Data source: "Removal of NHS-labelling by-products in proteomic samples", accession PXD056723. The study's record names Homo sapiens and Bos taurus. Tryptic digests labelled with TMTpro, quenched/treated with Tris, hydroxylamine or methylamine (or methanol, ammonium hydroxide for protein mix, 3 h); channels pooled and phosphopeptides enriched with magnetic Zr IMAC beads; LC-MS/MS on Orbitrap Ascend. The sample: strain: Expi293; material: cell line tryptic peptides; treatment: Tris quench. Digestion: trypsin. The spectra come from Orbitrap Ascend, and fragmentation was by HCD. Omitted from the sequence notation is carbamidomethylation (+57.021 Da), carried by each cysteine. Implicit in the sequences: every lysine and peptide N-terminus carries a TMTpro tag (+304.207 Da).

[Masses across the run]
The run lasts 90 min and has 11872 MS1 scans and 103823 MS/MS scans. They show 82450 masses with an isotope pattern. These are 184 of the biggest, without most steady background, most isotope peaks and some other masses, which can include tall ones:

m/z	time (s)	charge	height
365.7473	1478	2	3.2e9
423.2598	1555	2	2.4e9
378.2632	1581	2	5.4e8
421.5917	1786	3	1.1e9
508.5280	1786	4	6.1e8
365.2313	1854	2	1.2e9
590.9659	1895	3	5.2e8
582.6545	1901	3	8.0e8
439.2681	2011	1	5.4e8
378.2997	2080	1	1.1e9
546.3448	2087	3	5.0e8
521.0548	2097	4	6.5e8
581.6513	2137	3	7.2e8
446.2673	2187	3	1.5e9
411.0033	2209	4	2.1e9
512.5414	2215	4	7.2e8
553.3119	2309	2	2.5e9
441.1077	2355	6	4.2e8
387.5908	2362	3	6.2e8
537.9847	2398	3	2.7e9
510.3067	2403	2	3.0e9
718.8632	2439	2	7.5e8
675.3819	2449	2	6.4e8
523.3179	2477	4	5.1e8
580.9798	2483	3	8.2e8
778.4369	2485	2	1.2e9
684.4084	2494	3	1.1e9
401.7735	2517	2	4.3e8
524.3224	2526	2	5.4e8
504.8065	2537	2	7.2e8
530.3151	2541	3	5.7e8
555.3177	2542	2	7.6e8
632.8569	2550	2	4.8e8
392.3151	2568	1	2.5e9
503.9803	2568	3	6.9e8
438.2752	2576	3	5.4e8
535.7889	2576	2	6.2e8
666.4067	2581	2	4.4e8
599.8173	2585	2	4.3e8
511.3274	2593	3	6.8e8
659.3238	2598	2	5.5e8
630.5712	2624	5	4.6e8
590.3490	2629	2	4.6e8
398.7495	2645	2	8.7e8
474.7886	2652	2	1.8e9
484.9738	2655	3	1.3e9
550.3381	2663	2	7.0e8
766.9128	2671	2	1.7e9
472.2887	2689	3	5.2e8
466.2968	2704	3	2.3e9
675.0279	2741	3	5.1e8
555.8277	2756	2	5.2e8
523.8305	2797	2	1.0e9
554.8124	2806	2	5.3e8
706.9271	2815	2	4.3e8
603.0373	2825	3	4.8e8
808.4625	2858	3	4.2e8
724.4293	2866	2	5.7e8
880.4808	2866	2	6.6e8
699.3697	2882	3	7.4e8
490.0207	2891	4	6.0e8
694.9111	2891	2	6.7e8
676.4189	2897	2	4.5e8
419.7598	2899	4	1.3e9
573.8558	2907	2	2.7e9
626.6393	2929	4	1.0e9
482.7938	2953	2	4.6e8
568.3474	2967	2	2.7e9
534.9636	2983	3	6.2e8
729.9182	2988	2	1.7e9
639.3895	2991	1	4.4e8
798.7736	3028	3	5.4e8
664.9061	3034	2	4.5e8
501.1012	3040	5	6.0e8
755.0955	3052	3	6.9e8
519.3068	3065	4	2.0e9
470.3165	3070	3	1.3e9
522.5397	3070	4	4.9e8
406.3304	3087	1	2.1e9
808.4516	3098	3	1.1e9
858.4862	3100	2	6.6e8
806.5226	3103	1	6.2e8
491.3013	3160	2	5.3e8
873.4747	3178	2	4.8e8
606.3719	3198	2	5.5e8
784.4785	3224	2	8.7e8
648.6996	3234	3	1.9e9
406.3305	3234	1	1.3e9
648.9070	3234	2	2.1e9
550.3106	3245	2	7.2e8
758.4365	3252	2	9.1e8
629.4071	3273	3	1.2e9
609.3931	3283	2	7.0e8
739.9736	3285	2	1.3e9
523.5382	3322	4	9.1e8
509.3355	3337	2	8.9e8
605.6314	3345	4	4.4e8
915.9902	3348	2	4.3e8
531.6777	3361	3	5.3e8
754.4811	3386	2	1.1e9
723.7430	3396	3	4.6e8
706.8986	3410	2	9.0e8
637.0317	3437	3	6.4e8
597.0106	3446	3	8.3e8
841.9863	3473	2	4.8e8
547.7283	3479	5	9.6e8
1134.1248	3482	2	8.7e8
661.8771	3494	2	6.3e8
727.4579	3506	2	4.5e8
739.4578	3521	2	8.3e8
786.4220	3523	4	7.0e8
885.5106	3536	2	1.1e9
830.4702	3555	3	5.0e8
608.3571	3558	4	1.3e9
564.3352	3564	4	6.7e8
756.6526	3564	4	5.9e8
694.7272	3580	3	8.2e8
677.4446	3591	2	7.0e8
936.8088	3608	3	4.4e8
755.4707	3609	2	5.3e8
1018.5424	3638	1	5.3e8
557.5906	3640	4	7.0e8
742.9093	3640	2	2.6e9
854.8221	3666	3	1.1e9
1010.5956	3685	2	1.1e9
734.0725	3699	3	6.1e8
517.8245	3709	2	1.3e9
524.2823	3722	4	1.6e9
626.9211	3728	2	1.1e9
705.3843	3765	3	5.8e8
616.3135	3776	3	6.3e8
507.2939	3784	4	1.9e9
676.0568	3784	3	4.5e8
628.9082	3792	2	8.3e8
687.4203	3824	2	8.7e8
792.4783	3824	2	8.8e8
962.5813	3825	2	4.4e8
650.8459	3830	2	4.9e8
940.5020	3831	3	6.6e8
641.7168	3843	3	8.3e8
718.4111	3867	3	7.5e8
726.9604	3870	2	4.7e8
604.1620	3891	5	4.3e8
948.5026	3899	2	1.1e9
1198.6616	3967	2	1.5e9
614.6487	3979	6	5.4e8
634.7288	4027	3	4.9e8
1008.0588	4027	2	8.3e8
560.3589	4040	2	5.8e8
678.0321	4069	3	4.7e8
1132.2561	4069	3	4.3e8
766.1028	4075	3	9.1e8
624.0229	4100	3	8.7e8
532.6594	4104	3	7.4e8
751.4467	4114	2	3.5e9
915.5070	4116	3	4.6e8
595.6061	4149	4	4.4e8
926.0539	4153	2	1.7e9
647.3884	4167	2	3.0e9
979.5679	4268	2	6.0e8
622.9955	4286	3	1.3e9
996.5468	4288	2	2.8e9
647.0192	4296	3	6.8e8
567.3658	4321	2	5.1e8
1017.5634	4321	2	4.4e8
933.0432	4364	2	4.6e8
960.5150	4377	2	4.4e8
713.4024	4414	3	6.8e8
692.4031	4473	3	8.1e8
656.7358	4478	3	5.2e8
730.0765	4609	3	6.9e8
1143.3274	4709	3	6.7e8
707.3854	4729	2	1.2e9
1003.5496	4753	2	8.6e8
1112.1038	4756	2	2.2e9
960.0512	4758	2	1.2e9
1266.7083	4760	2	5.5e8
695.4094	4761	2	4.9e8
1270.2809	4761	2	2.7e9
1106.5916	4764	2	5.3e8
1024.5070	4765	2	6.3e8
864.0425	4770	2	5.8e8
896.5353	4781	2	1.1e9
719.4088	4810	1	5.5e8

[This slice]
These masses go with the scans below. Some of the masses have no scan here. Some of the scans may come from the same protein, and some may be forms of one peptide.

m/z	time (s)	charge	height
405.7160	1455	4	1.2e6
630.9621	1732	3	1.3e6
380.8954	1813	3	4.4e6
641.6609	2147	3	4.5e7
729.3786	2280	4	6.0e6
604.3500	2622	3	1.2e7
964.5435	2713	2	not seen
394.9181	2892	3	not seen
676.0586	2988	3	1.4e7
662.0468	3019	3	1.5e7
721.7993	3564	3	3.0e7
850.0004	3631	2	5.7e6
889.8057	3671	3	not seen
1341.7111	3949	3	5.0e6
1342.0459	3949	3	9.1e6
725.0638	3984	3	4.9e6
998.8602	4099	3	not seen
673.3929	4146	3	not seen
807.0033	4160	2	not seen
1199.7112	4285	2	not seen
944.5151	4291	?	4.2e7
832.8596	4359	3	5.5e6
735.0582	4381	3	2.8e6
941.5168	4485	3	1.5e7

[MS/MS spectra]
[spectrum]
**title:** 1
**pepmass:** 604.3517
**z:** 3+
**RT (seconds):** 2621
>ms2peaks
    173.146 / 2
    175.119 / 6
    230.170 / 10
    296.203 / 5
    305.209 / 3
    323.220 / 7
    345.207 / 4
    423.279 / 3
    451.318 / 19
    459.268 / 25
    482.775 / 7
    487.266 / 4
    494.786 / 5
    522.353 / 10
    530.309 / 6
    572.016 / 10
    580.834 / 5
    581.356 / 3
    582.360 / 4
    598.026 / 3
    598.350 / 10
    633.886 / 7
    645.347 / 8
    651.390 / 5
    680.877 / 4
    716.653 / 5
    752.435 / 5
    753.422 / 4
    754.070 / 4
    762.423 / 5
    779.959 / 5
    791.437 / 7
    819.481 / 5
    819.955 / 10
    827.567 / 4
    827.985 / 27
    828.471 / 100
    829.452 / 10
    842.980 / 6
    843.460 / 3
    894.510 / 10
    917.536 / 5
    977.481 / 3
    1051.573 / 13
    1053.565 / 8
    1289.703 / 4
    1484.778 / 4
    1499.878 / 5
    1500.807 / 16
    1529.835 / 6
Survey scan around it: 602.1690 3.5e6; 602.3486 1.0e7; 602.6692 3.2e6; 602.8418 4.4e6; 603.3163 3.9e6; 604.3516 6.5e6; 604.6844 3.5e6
Rank 1: IRDIDAATEAK (99%)
Source protein: Oxysterol-binding protein-related protein 9 (OSBPL9, Q96SU4)
What each peak is: y1 451.32, b5(2+) 459.27, b6(2+) 494.79, y2 522.35, b7(2+) 530.31, b8(2+) 580.83, precursor-18(3+) 598.35, b9(2+) 645.35, y3 651.39, b10(2+) 680.88, y4 752.44, y6 894.51, b5 917.54, b9 1289.70

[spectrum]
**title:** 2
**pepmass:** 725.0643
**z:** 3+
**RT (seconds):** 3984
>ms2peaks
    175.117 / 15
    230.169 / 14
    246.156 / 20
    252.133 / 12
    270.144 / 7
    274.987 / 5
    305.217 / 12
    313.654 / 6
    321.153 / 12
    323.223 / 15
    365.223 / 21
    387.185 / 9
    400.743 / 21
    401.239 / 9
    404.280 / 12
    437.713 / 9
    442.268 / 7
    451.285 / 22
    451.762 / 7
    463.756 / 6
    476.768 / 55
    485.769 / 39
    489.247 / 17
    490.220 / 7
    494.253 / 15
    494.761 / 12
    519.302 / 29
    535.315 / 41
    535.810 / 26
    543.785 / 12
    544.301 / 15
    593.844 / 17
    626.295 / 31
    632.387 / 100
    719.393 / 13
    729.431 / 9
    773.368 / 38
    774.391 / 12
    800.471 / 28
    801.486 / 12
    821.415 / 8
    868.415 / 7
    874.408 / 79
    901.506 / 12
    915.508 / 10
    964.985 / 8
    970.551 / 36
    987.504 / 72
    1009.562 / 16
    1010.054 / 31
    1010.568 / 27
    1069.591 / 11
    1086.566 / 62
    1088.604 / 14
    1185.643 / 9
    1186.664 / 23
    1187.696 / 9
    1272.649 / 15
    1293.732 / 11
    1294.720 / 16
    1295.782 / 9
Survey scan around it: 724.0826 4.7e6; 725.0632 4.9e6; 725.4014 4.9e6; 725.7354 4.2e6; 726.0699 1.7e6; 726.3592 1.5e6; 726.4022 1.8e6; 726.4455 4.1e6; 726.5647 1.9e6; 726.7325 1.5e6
Rank 1: VDLPATSVVITFHNEAR (99%)
Source protein: Polypeptide N-acetylgalactosaminyltransferase 2 (GALNT2, Q10471)
What each peak is: y1 175.12, y2 246.16, PAT-18 internal 252.13, PAT internal 270.14, y5(2+) 313.65, y6(2+) 387.19, b1 404.28, y7(2+) 437.71, y4 489.25, y8(2+) 494.25, b2 519.30, y9(2+) 543.79, y5 626.30, b3 632.39, precursor-17(3+) 719.39, b4 729.43, y6 773.37, b5 800.47, y7 874.41, b7-18 970.55, y8 987.50, y9 1086.57, y10 1185.64, y11 1272.65

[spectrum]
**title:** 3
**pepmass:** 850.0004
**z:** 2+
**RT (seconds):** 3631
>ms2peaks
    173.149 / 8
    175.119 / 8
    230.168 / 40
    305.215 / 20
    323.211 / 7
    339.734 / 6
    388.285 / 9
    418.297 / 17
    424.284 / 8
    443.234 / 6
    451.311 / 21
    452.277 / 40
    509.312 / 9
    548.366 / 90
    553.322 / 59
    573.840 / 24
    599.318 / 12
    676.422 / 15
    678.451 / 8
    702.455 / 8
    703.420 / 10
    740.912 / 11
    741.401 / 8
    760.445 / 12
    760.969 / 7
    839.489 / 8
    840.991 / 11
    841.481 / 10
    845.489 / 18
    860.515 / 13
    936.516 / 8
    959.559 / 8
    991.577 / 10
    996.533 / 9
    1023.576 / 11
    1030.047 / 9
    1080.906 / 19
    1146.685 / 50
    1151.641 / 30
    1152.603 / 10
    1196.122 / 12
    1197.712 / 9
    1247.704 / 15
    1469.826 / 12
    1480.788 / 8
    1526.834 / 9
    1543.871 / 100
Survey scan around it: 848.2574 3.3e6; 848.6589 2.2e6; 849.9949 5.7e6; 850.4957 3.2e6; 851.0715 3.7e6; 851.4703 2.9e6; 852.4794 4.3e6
Rank 1: FTPPIYQPK (99%)
Source protein: Large ribosomal subunit protein mL45 (MRPL45, Q9BRJ2)
What each peak is: a1 424.28, y1 451.31, b1 452.28, y2 548.37, b2 553.32, y7(2+) 573.84, y3 676.42, y4 839.49, precursor-18(2+) 840.99, precursor-17(2+) 841.48, b5 860.52, b6 1023.58, y7 1146.69, b7 1151.64, y8 1247.70

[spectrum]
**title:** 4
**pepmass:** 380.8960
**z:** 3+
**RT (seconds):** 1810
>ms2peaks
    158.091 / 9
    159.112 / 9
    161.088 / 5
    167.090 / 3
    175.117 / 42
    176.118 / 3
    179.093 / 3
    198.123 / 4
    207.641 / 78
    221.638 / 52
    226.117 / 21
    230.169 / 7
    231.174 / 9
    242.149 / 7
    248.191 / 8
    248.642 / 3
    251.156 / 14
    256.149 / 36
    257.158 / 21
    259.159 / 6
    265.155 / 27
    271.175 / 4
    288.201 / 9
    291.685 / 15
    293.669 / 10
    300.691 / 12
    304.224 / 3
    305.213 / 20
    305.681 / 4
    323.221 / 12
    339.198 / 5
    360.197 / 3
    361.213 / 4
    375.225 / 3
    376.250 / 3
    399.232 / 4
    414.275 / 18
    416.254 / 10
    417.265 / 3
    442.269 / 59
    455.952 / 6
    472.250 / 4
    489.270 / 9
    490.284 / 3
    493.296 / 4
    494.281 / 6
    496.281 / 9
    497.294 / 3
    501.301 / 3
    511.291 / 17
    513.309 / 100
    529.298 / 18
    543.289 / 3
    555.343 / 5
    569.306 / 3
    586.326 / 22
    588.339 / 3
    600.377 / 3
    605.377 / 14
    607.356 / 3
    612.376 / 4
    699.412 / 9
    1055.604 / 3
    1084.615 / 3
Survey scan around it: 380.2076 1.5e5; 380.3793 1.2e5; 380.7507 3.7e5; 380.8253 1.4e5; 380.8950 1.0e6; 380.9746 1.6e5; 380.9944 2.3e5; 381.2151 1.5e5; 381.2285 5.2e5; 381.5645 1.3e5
Rank 1: HSVPQIR (99%)
Source protein: E3 ubiquitin-protein ligase listerin (LTN1, O94822)
What each peak is: y1-17 158.09, y1 175.12, PQ-28 internal 198.12, b1(2+) 221.64, PQ internal 226.12, QI internal 242.15, y4-17(2+) 248.64, b2-18(2+) 256.15, y4(2+) 257.16, b2(2+) 265.16, y2-17 271.18, y2 288.20, intact tag 305.21, b3-18(2+) 305.68, PQI internal 339.20, y3-17 399.23, a1 414.28, y3 416.25, b1 442.27, y4-17 496.28, a2 501.30, b2-18 511.29, y4 513.31, b2 529.30, a3 600.38, y5 612.38, y6 699.41

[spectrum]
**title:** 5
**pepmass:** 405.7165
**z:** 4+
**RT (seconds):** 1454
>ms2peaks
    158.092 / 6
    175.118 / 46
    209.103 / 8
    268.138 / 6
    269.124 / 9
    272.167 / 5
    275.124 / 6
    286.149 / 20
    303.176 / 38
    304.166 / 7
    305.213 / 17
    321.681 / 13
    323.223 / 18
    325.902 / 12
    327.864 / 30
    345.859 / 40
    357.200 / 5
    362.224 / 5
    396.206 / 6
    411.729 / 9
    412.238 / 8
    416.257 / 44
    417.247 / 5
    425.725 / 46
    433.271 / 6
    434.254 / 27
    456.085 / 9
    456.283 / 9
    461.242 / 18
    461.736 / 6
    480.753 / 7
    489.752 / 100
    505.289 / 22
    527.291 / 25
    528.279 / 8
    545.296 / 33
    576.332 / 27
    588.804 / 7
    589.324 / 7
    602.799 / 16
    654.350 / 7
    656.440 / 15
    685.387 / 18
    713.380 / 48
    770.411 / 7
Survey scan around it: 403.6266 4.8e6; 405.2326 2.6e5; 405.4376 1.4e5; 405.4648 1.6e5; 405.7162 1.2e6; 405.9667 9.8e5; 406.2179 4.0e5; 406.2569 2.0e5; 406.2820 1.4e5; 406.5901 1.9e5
Rank 1: EAAHHAGPELQR (99%)
Source protein: Sodium bicarbonate cotransporter 3 (SLC4A7, Q9Y6M7)
What each peak is: y1-17 158.09, y1 175.12, AH internal 209.10, HH internal 275.12, y2-17 286.15, y2 303.18, intact tag 305.21, y5(2+) 321.68, b4(2+) 357.20, y11(3+) 396.21, y3 416.26, b5(2+) 425.73, b1 434.25, b6(2+) 461.24, b7-18(2+) 480.75, b7(2+) 489.75, b2 505.29, y4-18 527.29, y4-17 528.28, y4 545.30, b3 576.33, b9(2+) 602.80, a4 685.39, b4 713.38, y7 770.41

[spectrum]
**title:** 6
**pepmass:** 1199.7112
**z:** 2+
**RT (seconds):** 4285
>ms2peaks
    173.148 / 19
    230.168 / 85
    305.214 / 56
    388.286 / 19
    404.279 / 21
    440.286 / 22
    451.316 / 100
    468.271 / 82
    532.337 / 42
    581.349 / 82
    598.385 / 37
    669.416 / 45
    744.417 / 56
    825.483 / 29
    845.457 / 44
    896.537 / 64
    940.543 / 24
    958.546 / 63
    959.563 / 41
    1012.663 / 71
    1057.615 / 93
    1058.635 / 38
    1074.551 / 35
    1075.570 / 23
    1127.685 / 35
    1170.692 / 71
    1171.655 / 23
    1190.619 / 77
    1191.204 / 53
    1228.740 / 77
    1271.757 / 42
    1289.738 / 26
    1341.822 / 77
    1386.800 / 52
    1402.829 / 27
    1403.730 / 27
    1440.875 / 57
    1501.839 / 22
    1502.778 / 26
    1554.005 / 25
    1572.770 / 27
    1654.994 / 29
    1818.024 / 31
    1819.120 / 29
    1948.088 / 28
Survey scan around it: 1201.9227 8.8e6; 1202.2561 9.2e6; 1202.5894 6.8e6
Rank 1: YLYTLVITDKEK (99%)
Source protein: Large ribosomal subunit protein eL38 (RPL38, P63173)
What each peak is: intact tag 305.21, a1 440.29, y1 451.32, b1 468.27, b2 581.35, b3 744.42, b4 845.46, b5-18 940.54, b5 958.55, y3 1012.66, b6 1057.62, y4 1127.69, b7 1170.69, precursor-17(2+) 1191.20, y5 1228.74, b8 1271.76, y6 1341.82, b9 1386.80, y7 1440.88, y8 1554.01, y9 1654.99, b10 1819.12, b11 1948.09

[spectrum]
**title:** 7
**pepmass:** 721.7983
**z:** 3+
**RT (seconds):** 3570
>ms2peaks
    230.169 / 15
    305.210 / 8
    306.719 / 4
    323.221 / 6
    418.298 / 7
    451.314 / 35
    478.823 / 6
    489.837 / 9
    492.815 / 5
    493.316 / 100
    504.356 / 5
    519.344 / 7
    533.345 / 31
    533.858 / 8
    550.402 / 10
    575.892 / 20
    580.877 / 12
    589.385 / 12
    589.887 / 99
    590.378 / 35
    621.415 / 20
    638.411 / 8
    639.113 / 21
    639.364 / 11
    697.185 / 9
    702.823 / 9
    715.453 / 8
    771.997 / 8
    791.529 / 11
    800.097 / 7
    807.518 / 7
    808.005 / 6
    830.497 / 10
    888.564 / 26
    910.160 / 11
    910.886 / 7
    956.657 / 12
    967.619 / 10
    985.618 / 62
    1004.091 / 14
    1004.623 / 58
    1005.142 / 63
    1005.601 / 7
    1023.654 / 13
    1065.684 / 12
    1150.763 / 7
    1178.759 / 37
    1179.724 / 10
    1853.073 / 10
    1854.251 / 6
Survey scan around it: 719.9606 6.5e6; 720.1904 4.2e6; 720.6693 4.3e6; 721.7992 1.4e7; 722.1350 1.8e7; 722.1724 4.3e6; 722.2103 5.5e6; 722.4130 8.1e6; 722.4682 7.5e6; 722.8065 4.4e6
Rank 1: LKQSLPPGLAVK (99%)
Source protein: Large ribosomal subunit protein eL38 (RPL38, P63173)
What each peak is: intact tag 305.21, b1 418.30, y1 451.31, b3(2+) 489.84, y7(2+) 493.32, b4(2+) 533.35, b5-18(2+) 580.88, b5(2+) 589.89, y3 621.42, b6(2+) 638.41, b8(2+) 715.45, b9(2+) 772.00, y5 791.53, b10(2+) 807.52, y6 888.56, y7 985.62, b4 1065.68, b5 1178.76

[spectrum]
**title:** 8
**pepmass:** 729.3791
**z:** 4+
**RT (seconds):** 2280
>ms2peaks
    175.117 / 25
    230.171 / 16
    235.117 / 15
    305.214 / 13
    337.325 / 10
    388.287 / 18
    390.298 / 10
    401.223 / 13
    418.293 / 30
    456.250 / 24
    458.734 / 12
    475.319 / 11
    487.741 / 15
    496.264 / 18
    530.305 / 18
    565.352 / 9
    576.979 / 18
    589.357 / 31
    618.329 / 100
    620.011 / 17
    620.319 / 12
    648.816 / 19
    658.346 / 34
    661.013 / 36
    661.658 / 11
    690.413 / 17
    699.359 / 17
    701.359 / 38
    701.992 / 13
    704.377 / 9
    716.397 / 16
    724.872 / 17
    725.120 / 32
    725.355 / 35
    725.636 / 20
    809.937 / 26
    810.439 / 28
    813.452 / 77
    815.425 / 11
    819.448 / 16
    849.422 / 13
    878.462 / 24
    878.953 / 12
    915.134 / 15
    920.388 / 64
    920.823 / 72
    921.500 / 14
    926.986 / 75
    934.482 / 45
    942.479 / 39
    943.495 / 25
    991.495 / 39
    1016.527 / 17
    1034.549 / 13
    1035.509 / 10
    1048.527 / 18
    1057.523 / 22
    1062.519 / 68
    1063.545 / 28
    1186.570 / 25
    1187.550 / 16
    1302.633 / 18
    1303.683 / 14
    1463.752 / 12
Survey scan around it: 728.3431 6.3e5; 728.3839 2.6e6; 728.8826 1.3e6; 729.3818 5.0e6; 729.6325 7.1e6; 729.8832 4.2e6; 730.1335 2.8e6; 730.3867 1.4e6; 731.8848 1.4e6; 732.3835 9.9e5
Rank 1: IGNTEDGAPHKEDEPSVGQVAR (99%)
Source protein: (E3-independent) E2 ubiquitin-conjugating enzyme (UBE2O, Q9C0C9)
What each peak is: y1 175.12, PH internal 235.12, intact tag 305.21, a1 390.30, b1 418.29, y4-17 456.25, b2 475.32, y5 530.31, b11(3+) 576.98, b3 589.36, y14(3+) 618.33, b12(3+) 620.01, b10(2+) 648.82, b13(3+) 658.35, y16(3+) 661.01, b4 690.41, y17(3+) 699.36, b14(3+) 701.36, y7 716.40, precursor-18(4+) 724.87, precursor-17(4+) 725.12, y12(2+) 809.94, y12(2+)+i 810.44, y8 813.45, b5 819.45, y13(2+) 878.46, y14(2+) 926.99, b6 934.48, y9 942.48, b7 991.50, y17(2+) 1048.53, y10 1057.52, b8 1062.52, y11 1186.57

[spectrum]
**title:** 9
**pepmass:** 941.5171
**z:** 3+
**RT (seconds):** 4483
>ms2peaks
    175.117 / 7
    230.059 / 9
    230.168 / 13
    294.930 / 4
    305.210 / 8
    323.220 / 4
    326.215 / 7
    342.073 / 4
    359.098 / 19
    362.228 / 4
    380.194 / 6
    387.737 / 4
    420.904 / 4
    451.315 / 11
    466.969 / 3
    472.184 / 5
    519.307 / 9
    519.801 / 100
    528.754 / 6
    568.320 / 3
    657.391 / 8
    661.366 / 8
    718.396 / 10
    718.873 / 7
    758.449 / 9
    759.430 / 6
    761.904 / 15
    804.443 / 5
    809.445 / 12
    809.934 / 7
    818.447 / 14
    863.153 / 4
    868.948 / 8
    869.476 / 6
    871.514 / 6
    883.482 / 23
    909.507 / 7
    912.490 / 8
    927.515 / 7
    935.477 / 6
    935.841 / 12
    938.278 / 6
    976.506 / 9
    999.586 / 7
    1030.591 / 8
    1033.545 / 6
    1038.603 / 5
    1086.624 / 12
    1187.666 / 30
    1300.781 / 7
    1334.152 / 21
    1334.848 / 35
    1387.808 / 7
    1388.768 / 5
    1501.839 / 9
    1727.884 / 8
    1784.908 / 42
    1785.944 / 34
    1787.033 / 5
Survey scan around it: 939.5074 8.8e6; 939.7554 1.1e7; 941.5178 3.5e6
Rank 1: GKEDPWNSITSGALTGAVLAAR (90%)
Source protein: Mitochondrial import inner membrane translocase subunit Tim17-B (TIMM17B, O60830)
What each peak is: y1 175.12, intact tag 305.21, b1 362.23, b4(2+) 519.80, b5(2+) 568.32, y7 657.39, b6(2+) 661.37, b7(2+) 718.40, y8 758.45, b8(2+) 761.90, b9-18(2+) 809.45, b9-17(2+) 809.93, b9(2+) 818.45, y9 871.51, b11(2+) 912.49, precursor-17(3+) 935.84, b13(2+) 976.51, y11 999.59, b4 1038.60, y12 1086.62, y13 1187.67, y15 1387.81, y16 1501.84

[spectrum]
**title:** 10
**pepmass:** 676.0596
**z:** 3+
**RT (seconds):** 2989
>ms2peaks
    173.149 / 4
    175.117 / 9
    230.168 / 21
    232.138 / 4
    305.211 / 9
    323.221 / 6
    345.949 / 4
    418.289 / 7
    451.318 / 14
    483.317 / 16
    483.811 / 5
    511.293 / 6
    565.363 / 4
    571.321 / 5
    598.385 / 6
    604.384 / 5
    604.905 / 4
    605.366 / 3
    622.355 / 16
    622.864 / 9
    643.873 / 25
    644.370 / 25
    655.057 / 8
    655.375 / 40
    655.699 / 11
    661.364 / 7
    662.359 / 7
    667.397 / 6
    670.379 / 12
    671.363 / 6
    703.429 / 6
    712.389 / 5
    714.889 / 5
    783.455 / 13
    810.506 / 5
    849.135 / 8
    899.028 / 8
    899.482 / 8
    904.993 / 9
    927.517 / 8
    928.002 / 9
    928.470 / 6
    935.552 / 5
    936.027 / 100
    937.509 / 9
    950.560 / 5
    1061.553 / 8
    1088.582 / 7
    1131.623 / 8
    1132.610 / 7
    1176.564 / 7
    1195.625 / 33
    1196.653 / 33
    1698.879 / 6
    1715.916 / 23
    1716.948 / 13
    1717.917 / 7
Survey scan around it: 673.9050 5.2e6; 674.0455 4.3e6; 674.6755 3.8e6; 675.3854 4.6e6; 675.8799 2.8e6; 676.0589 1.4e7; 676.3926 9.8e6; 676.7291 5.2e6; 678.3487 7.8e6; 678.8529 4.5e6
Rank 1: IKDYDANFK (90%)
Source protein: Large ribosomal subunit protein mL45 (MRPL45, Q9BRJ2)
What each peak is: intact tag 305.21, b1 418.29, y1 451.32, b3(2+) 483.32, y2 598.39, b5(2+) 622.36, precursor-17(3+) 670.38, b7(2+) 714.89, y4 783.46, y6 1061.55, y7 1176.56

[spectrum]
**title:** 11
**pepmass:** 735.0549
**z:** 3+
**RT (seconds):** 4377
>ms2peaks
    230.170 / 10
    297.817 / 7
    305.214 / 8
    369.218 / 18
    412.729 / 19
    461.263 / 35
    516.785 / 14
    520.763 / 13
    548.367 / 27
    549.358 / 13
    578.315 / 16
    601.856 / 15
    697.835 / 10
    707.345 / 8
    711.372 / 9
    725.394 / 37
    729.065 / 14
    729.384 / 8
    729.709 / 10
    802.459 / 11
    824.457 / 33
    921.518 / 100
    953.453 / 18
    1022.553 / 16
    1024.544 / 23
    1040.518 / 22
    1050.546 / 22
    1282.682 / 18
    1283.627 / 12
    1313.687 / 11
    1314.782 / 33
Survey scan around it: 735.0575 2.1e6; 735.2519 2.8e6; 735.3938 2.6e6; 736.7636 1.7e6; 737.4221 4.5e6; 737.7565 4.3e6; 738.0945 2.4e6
Rank 1: WSFVESLEPSHVVQVR (90%)
Source protein: Large ribosomal subunit protein mL45 (MRPL45, Q9BRJ2)
What each peak is: intact tag 305.21, y6(2+) 369.22, y7(2+) 412.73, y8(2+) 461.26, y9-18(2+) 516.79, b2 578.32, b3 725.39, precursor-18(3+) 729.07, precursor-17(3+) 729.38, b4 824.46, y8 921.52, b6 1040.52, y9 1050.55, b8 1282.68

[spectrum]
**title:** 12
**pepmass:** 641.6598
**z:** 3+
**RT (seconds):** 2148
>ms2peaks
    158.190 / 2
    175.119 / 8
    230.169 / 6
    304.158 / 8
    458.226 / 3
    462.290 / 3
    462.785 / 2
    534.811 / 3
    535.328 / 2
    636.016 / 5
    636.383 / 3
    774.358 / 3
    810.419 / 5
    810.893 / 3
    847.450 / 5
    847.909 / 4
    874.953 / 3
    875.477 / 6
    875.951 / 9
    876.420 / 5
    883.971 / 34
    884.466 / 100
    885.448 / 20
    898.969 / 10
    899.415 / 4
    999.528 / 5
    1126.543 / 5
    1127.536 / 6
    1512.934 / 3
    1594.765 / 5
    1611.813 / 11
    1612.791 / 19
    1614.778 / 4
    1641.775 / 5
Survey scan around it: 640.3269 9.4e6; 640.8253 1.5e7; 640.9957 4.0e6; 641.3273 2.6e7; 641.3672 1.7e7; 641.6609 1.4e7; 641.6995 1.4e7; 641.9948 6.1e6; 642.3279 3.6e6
Rank 1: ATLPCSGLGISEEER (80%)
Source protein: NFX1-type zinc finger-containing protein 1 (ZNFX1, Q9P2E3), if the peptide is right
What each peak is: y1 175.12, y2 304.16, y8-17(2+) 458.23, y14(2+) 774.36, b5 847.45

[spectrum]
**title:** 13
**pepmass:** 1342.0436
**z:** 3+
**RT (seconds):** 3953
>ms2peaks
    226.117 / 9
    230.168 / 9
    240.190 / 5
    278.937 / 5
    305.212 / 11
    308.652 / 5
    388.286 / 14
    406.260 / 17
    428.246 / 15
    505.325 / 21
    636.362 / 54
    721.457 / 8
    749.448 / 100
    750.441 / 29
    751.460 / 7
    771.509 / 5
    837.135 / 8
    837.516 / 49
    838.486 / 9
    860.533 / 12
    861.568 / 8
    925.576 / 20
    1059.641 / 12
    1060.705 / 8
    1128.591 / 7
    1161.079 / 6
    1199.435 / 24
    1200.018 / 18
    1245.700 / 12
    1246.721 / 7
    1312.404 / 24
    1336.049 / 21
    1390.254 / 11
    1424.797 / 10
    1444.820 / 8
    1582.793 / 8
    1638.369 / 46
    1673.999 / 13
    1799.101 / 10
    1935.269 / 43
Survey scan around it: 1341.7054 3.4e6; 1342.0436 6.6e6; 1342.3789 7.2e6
Rank 1: TVMIPGPQLKPEEEYEEAQGEAQKPQLA via the M+1 peak (85%); TVMIPGPQLKPEEEYEEAQ[Deamidated]GEAQKPQLA (5%)
Deamidation and a 13C precursor both add about 1 Da.
Source protein: Large ribosomal subunit protein mL45 (MRPL45, Q9BRJ2)
What each peak is, assuming the first: PQ internal 226.12, intact tag 305.21, b1 406.26, y4 428.25, b2 505.33, b3 636.36, a4 721.46, b4 749.45, b10(2+) 837.52, y5 860.53, PGPQLK internal 925.58, y7 1059.64, y9 1245.70, precursor-17(3+) 1336.05, y11 1444.82, b10 1674.00

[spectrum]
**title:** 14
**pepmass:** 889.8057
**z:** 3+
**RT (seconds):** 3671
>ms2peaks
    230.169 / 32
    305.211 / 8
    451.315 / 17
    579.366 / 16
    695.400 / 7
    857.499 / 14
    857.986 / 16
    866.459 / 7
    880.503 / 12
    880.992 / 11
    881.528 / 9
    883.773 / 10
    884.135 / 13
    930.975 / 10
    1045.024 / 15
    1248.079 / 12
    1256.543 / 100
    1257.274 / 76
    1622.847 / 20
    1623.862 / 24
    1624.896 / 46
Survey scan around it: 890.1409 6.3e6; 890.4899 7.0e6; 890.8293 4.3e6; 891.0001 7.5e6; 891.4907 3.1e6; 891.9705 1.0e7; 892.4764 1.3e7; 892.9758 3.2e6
Rank 1: no confident match

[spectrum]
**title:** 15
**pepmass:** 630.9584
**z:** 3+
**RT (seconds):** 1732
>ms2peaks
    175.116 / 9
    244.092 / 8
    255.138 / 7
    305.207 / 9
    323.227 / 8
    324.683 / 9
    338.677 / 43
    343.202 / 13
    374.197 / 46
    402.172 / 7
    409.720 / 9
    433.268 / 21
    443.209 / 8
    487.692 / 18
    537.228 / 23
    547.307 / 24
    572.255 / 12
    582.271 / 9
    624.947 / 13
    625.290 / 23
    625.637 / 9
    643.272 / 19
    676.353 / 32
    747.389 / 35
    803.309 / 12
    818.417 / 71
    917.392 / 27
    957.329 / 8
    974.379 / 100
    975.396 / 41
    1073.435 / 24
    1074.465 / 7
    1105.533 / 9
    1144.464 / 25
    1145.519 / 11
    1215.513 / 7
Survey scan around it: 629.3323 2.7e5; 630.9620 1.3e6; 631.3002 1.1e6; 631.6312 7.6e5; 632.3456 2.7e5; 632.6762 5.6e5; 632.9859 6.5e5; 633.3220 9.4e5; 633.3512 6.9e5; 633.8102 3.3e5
Rank 1: QNEAAVGNCAEHMR (99%)
Source protein: Coiled-coil-helix-coiled-coil-helix domain-containing protein 5 (CHCHD5, Q9BSY4)
What each peak is: y1 175.12, NE internal 244.09, b1 433.27, y3 443.21, y8(2+) 487.69, y9(2+) 537.23, b2 547.31, y4 572.26, precursor-18(3+) 624.95, precursor-17(3+) 625.29, b3 676.35, b4 747.39, y6 803.31, b5 818.42, y8 974.38, y9 1073.44, y10 1144.46, y11 1215.51

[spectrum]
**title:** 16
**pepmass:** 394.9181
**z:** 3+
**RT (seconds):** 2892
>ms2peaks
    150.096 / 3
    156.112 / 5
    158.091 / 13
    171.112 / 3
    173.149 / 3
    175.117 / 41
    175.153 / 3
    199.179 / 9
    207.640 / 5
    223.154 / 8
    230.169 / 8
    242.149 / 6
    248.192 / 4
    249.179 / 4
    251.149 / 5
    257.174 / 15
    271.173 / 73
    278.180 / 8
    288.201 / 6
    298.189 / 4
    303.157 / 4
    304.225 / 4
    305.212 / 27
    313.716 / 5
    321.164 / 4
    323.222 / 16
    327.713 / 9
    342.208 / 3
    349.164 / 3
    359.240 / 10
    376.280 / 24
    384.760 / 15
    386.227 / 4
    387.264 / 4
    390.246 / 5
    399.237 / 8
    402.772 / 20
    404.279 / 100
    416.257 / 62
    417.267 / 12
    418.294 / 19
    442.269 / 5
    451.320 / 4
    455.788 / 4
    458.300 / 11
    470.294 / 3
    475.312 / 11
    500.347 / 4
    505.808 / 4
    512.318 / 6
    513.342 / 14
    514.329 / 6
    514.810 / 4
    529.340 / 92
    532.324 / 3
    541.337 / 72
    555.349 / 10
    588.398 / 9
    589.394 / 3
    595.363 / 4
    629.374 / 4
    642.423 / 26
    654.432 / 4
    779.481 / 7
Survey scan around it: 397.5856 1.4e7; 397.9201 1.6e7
Rank 1: VHIIGALR (90%)
Source protein: Transmembrane protein 43 (TMEM43, Q9BTV4)
What each peak is: y1-17 158.09, IG internal 171.11, y1 175.12, HI-28 internal 223.15, IGA internal 242.15, HI internal 251.15, b2(2+) 271.17, y2 288.20, intact tag 305.21, b3(2+) 327.71, y3-17 342.21, y3 359.24, a1 376.28, y7(2+) 390.25, y4-17 399.24, b1 404.28, y4 416.26, y5-17 512.32, a2 513.34, y5 529.34, b2 541.34, y6 642.42, y7 779.48

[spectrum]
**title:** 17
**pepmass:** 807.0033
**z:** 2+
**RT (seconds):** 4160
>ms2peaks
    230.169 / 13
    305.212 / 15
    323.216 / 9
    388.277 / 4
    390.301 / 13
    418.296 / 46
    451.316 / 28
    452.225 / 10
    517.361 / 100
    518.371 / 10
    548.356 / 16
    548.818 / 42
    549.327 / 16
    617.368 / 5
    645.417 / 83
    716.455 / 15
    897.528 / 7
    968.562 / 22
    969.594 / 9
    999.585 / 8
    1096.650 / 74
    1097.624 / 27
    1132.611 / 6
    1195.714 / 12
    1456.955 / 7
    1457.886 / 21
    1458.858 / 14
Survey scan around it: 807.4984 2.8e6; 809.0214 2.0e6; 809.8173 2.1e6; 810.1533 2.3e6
Rank 1: IVPPWAPPK (99%)
Source protein: Large ribosomal subunit protein mL45 (MRPL45, Q9BRJ2)
What each peak is: intact tag 305.21, a1 390.30, b1 418.30, y1 451.32, PPWA internal 452.23, b2 517.36, y7(2+) 548.82, y3 645.42, y4 716.46, b5 897.53, b6 968.56, y6 999.59, y7 1096.65, y8 1195.71

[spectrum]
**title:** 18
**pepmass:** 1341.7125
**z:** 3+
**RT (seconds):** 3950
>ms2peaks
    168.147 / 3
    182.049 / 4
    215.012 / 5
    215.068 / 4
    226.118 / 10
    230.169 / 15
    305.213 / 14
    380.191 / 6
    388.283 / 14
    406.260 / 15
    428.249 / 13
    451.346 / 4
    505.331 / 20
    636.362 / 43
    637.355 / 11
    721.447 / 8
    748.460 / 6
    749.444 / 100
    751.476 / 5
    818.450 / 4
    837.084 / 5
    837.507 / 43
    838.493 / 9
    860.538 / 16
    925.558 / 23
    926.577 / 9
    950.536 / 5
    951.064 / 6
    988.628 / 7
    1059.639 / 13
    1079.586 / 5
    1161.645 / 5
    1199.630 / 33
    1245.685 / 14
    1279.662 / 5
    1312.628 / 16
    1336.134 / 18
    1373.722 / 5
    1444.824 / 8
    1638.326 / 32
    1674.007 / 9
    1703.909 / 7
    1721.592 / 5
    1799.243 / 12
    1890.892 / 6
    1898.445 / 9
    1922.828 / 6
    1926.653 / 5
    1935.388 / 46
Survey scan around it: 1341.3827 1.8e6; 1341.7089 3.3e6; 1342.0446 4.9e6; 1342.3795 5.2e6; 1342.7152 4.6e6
Rank 1: TVMIPGPQLKPEEEYEEAQGEAQKPQLA (90%)
Source protein: Large ribosomal subunit protein mL45 (MRPL45, Q9BRJ2)
What each peak is: PQ internal 226.12, intact tag 305.21, PGPQ internal 380.19, b1 406.26, y4 428.25, b2 505.33, b3 636.36, b4 749.44, b10(2+) 837.51, y5 860.54, y6 988.63, y7 1059.64, b14(2+) 1079.59, y9 1245.69, y11 1444.82, b10 1674.01

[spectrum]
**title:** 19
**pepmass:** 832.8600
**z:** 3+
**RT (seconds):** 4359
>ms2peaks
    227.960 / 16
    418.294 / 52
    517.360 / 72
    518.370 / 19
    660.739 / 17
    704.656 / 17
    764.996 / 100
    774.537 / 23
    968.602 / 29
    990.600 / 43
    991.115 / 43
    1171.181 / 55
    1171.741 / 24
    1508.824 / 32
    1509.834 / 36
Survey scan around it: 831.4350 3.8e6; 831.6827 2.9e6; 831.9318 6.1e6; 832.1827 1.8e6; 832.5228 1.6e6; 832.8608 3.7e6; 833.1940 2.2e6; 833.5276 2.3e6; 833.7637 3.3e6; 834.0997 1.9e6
Against scan 17, this peptide measures about 883.57 Da heavier. The peaks in common include scan 17's b1 and b2. Shifted by that mass, divided by the ion's charge: that scan's y7(2+) to 990.60 (y12(2+) here).
Rank 1: IVPPWAPPKQPILK (90%)
Source protein: Large ribosomal subunit protein mL45 (MRPL45, Q9BRJ2)
What each peak is: b1 418.29, b2 517.36, y12(3+) 660.74, y8(2+) 765.00, y4 774.54, y12(2+) 990.60

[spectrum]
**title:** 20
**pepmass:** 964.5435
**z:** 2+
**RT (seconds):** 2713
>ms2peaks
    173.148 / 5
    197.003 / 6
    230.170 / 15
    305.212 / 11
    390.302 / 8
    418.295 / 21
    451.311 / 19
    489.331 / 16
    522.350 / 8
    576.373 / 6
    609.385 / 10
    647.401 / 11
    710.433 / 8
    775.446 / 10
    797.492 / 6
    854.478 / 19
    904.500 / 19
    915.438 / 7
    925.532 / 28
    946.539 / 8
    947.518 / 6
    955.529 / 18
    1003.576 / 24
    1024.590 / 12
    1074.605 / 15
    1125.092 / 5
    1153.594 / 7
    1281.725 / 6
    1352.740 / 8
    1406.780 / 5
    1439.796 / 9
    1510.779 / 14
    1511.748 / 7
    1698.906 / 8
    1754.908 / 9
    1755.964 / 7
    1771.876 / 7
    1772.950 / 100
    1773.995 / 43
Rank 1: LASAQEVAGSTSAK (99%)
Source protein: UPF0688 protein C1orf174 (C1orf174, Q8IYL3)
What each peak is: intact tag 305.21, a1 390.30, b1 418.30, y1 451.31, b2 489.33, y2 522.35, b3 576.37, y3 609.39, b4 647.40, y4 710.43, b5 775.45, y6 854.48, b6 904.50, y7 925.53, precursor-18(2+) 955.53, b7 1003.58, y8 1024.59, b8 1074.61, y11 1352.74, y13 1510.78

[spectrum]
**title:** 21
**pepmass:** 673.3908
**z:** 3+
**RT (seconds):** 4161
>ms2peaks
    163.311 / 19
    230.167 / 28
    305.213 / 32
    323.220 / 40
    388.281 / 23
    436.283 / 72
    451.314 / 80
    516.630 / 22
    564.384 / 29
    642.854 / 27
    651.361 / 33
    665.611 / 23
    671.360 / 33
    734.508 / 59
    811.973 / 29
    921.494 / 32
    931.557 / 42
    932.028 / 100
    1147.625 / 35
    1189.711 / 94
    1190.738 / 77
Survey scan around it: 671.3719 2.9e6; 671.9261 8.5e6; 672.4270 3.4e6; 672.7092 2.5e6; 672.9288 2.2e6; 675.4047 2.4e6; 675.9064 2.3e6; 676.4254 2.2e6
Rank 1: SIDDGELLHGILK (80%); SIDDGELLHGLLK (10%)
Mass alone cannot separate the I and L versions.
Source protein: E3 ubiquitin-protein ligase listerin (LTN1, O94822)
What each peak is, assuming the first: intact tag 305.21, y5(2+) 436.28, y1 451.31, b9(2+) 642.85, b10(2+) 671.36, y4 734.51, b8 1147.63

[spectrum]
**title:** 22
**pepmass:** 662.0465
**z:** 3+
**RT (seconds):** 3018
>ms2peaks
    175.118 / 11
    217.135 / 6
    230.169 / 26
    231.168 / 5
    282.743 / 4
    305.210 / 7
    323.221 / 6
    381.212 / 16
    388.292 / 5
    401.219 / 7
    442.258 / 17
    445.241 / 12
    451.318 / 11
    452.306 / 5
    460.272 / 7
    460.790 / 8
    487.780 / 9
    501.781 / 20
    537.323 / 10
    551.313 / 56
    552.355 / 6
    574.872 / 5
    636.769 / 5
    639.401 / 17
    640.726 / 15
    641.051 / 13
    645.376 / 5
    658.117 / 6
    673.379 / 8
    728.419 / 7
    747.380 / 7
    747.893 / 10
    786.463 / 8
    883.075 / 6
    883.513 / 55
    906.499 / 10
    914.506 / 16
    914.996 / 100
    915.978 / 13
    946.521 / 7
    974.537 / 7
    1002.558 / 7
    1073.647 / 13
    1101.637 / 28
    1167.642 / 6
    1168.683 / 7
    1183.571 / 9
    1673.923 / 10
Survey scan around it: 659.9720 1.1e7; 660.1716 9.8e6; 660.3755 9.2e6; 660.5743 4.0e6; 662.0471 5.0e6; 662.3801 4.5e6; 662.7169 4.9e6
Rank 1: QRGDQLVPFSTK (99%)
Source protein: Transmembrane protein 43 (TMEM43, Q9BTV4)
What each peak is: intact tag 305.21, b4(2+) 381.21, y5(2+) 442.26, b5(2+) 445.24, y1 451.32, b6(2+) 501.78, b7(2+) 551.31, y2 552.36, y3 639.40, b9(2+) 673.38, y4 786.46, y5 883.51, b6 1002.56, b7 1101.64

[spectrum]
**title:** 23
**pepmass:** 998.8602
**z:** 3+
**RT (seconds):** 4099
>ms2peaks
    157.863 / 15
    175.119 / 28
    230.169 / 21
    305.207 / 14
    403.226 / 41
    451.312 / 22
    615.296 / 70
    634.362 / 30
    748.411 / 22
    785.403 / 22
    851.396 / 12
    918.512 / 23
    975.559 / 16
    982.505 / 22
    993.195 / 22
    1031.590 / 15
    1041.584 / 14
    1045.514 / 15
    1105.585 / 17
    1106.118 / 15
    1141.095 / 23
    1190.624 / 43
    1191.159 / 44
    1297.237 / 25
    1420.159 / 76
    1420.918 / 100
Rank 1: TLDNVAIVEEEKMEAVPDVER (90%)
Source protein: (E3-independent) E2 ubiquitin-conjugating enzyme (UBE2O, Q9C0C9)
What each peak is: y1 175.12, y3 403.23, y5 615.30, b3 634.36, b4 748.41, y7 785.40, b6 918.51, b12(2+) 975.56, y14(2+) 982.51, precursor-17(3+) 993.20, b7 1031.59, y9 1045.51, b14(2+) 1105.59, b15(2+) 1141.10, b16(2+) 1190.62

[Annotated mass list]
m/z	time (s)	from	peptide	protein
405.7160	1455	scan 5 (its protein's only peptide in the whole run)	EAAHHAGPELQR	SLC4A7 (rests on one peptide)
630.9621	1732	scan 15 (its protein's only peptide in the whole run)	QNEAAVGNCAEHMR	CHCHD5 (rests on one peptide)
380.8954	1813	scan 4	HSVPQIR	LTN1
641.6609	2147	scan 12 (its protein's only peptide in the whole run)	ATLPCSGLGISEEER (uncertain)	ZNFX1, if the peptide is right (rests on one peptide)
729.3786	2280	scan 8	IGNTEDGAPHKEDEPSVGQVAR	UBE2O
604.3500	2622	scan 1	IRDIDAATEAK	OSBPL9
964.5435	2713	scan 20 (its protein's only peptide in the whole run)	LASAQEVAGSTSAK	C1orf174 (rests on one peptide)
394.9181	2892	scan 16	VHIIGALR	TMEM43
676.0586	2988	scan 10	IKDYDANFK	MRPL45
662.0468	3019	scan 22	QRGDQLVPFSTK	TMEM43
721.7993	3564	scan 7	LKQSLPPGLAVK	RPL38
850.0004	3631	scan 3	FTPPIYQPK	MRPL45
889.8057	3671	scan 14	unlabelled	-
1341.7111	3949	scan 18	TVMIPGPQLKPEEEYEEAQGEAQKPQLA	MRPL45
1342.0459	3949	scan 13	TVMIPGPQLKPEEEYEEAQGEAQKPQLA via the M+1 peak	MRPL45
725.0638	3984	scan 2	VDLPATSVVITFHNEAR	GALNT2
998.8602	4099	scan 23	TLDNVAIVEEEKMEAVPDVER	UBE2O
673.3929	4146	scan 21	SIDDGELLHGILK (I or L uncertain)	LTN1
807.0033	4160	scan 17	IVPPWAPPK	MRPL45
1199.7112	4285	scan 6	YLYTLVITDKEK	RPL38
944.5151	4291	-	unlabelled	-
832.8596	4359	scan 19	IVPPWAPPKQPILK	MRPL45
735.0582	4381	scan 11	WSFVESLEPSHVVQVR	MRPL45
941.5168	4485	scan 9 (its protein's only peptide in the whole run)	GKEDPWNSITSGALTGAVLAAR	TIMM17B (rests on one peptide)

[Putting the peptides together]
- Scans 3, 10, 11, 13, 17, 18 and 19: 6 peptides of Large ribosomal subunit protein mL45 (MRPL45, Q9BRJ2). These scans cover residues 41-49, 125-133, 183-198 and 265-306 of its 306 residues.
- Scans 4 and 21: 2 peptides of E3 ubiquitin-protein ligase listerin (LTN1, O94822). These scans cover residues 266-272 and 1179-1191 of its 1766 residues.
- Scans 6 and 7: 2 peptides of Large ribosomal subunit protein eL38 (RPL38, P63173). These scans cover residues 41-52 and 56-67 of its 70 residues.
- Scans 8 and 23: 2 peptides of (E3-independent) E2 ubiquitin-conjugating enzyme (UBE2O, Q9C0C9). These scans cover residues 662-683 and 867-887 of its 1292 residues.
- Scans 16 and 22: 2 peptides of Transmembrane protein 43 (TMEM43, Q9BTV4). These scans cover residues 89-96 and 267-278 of its 400 residues.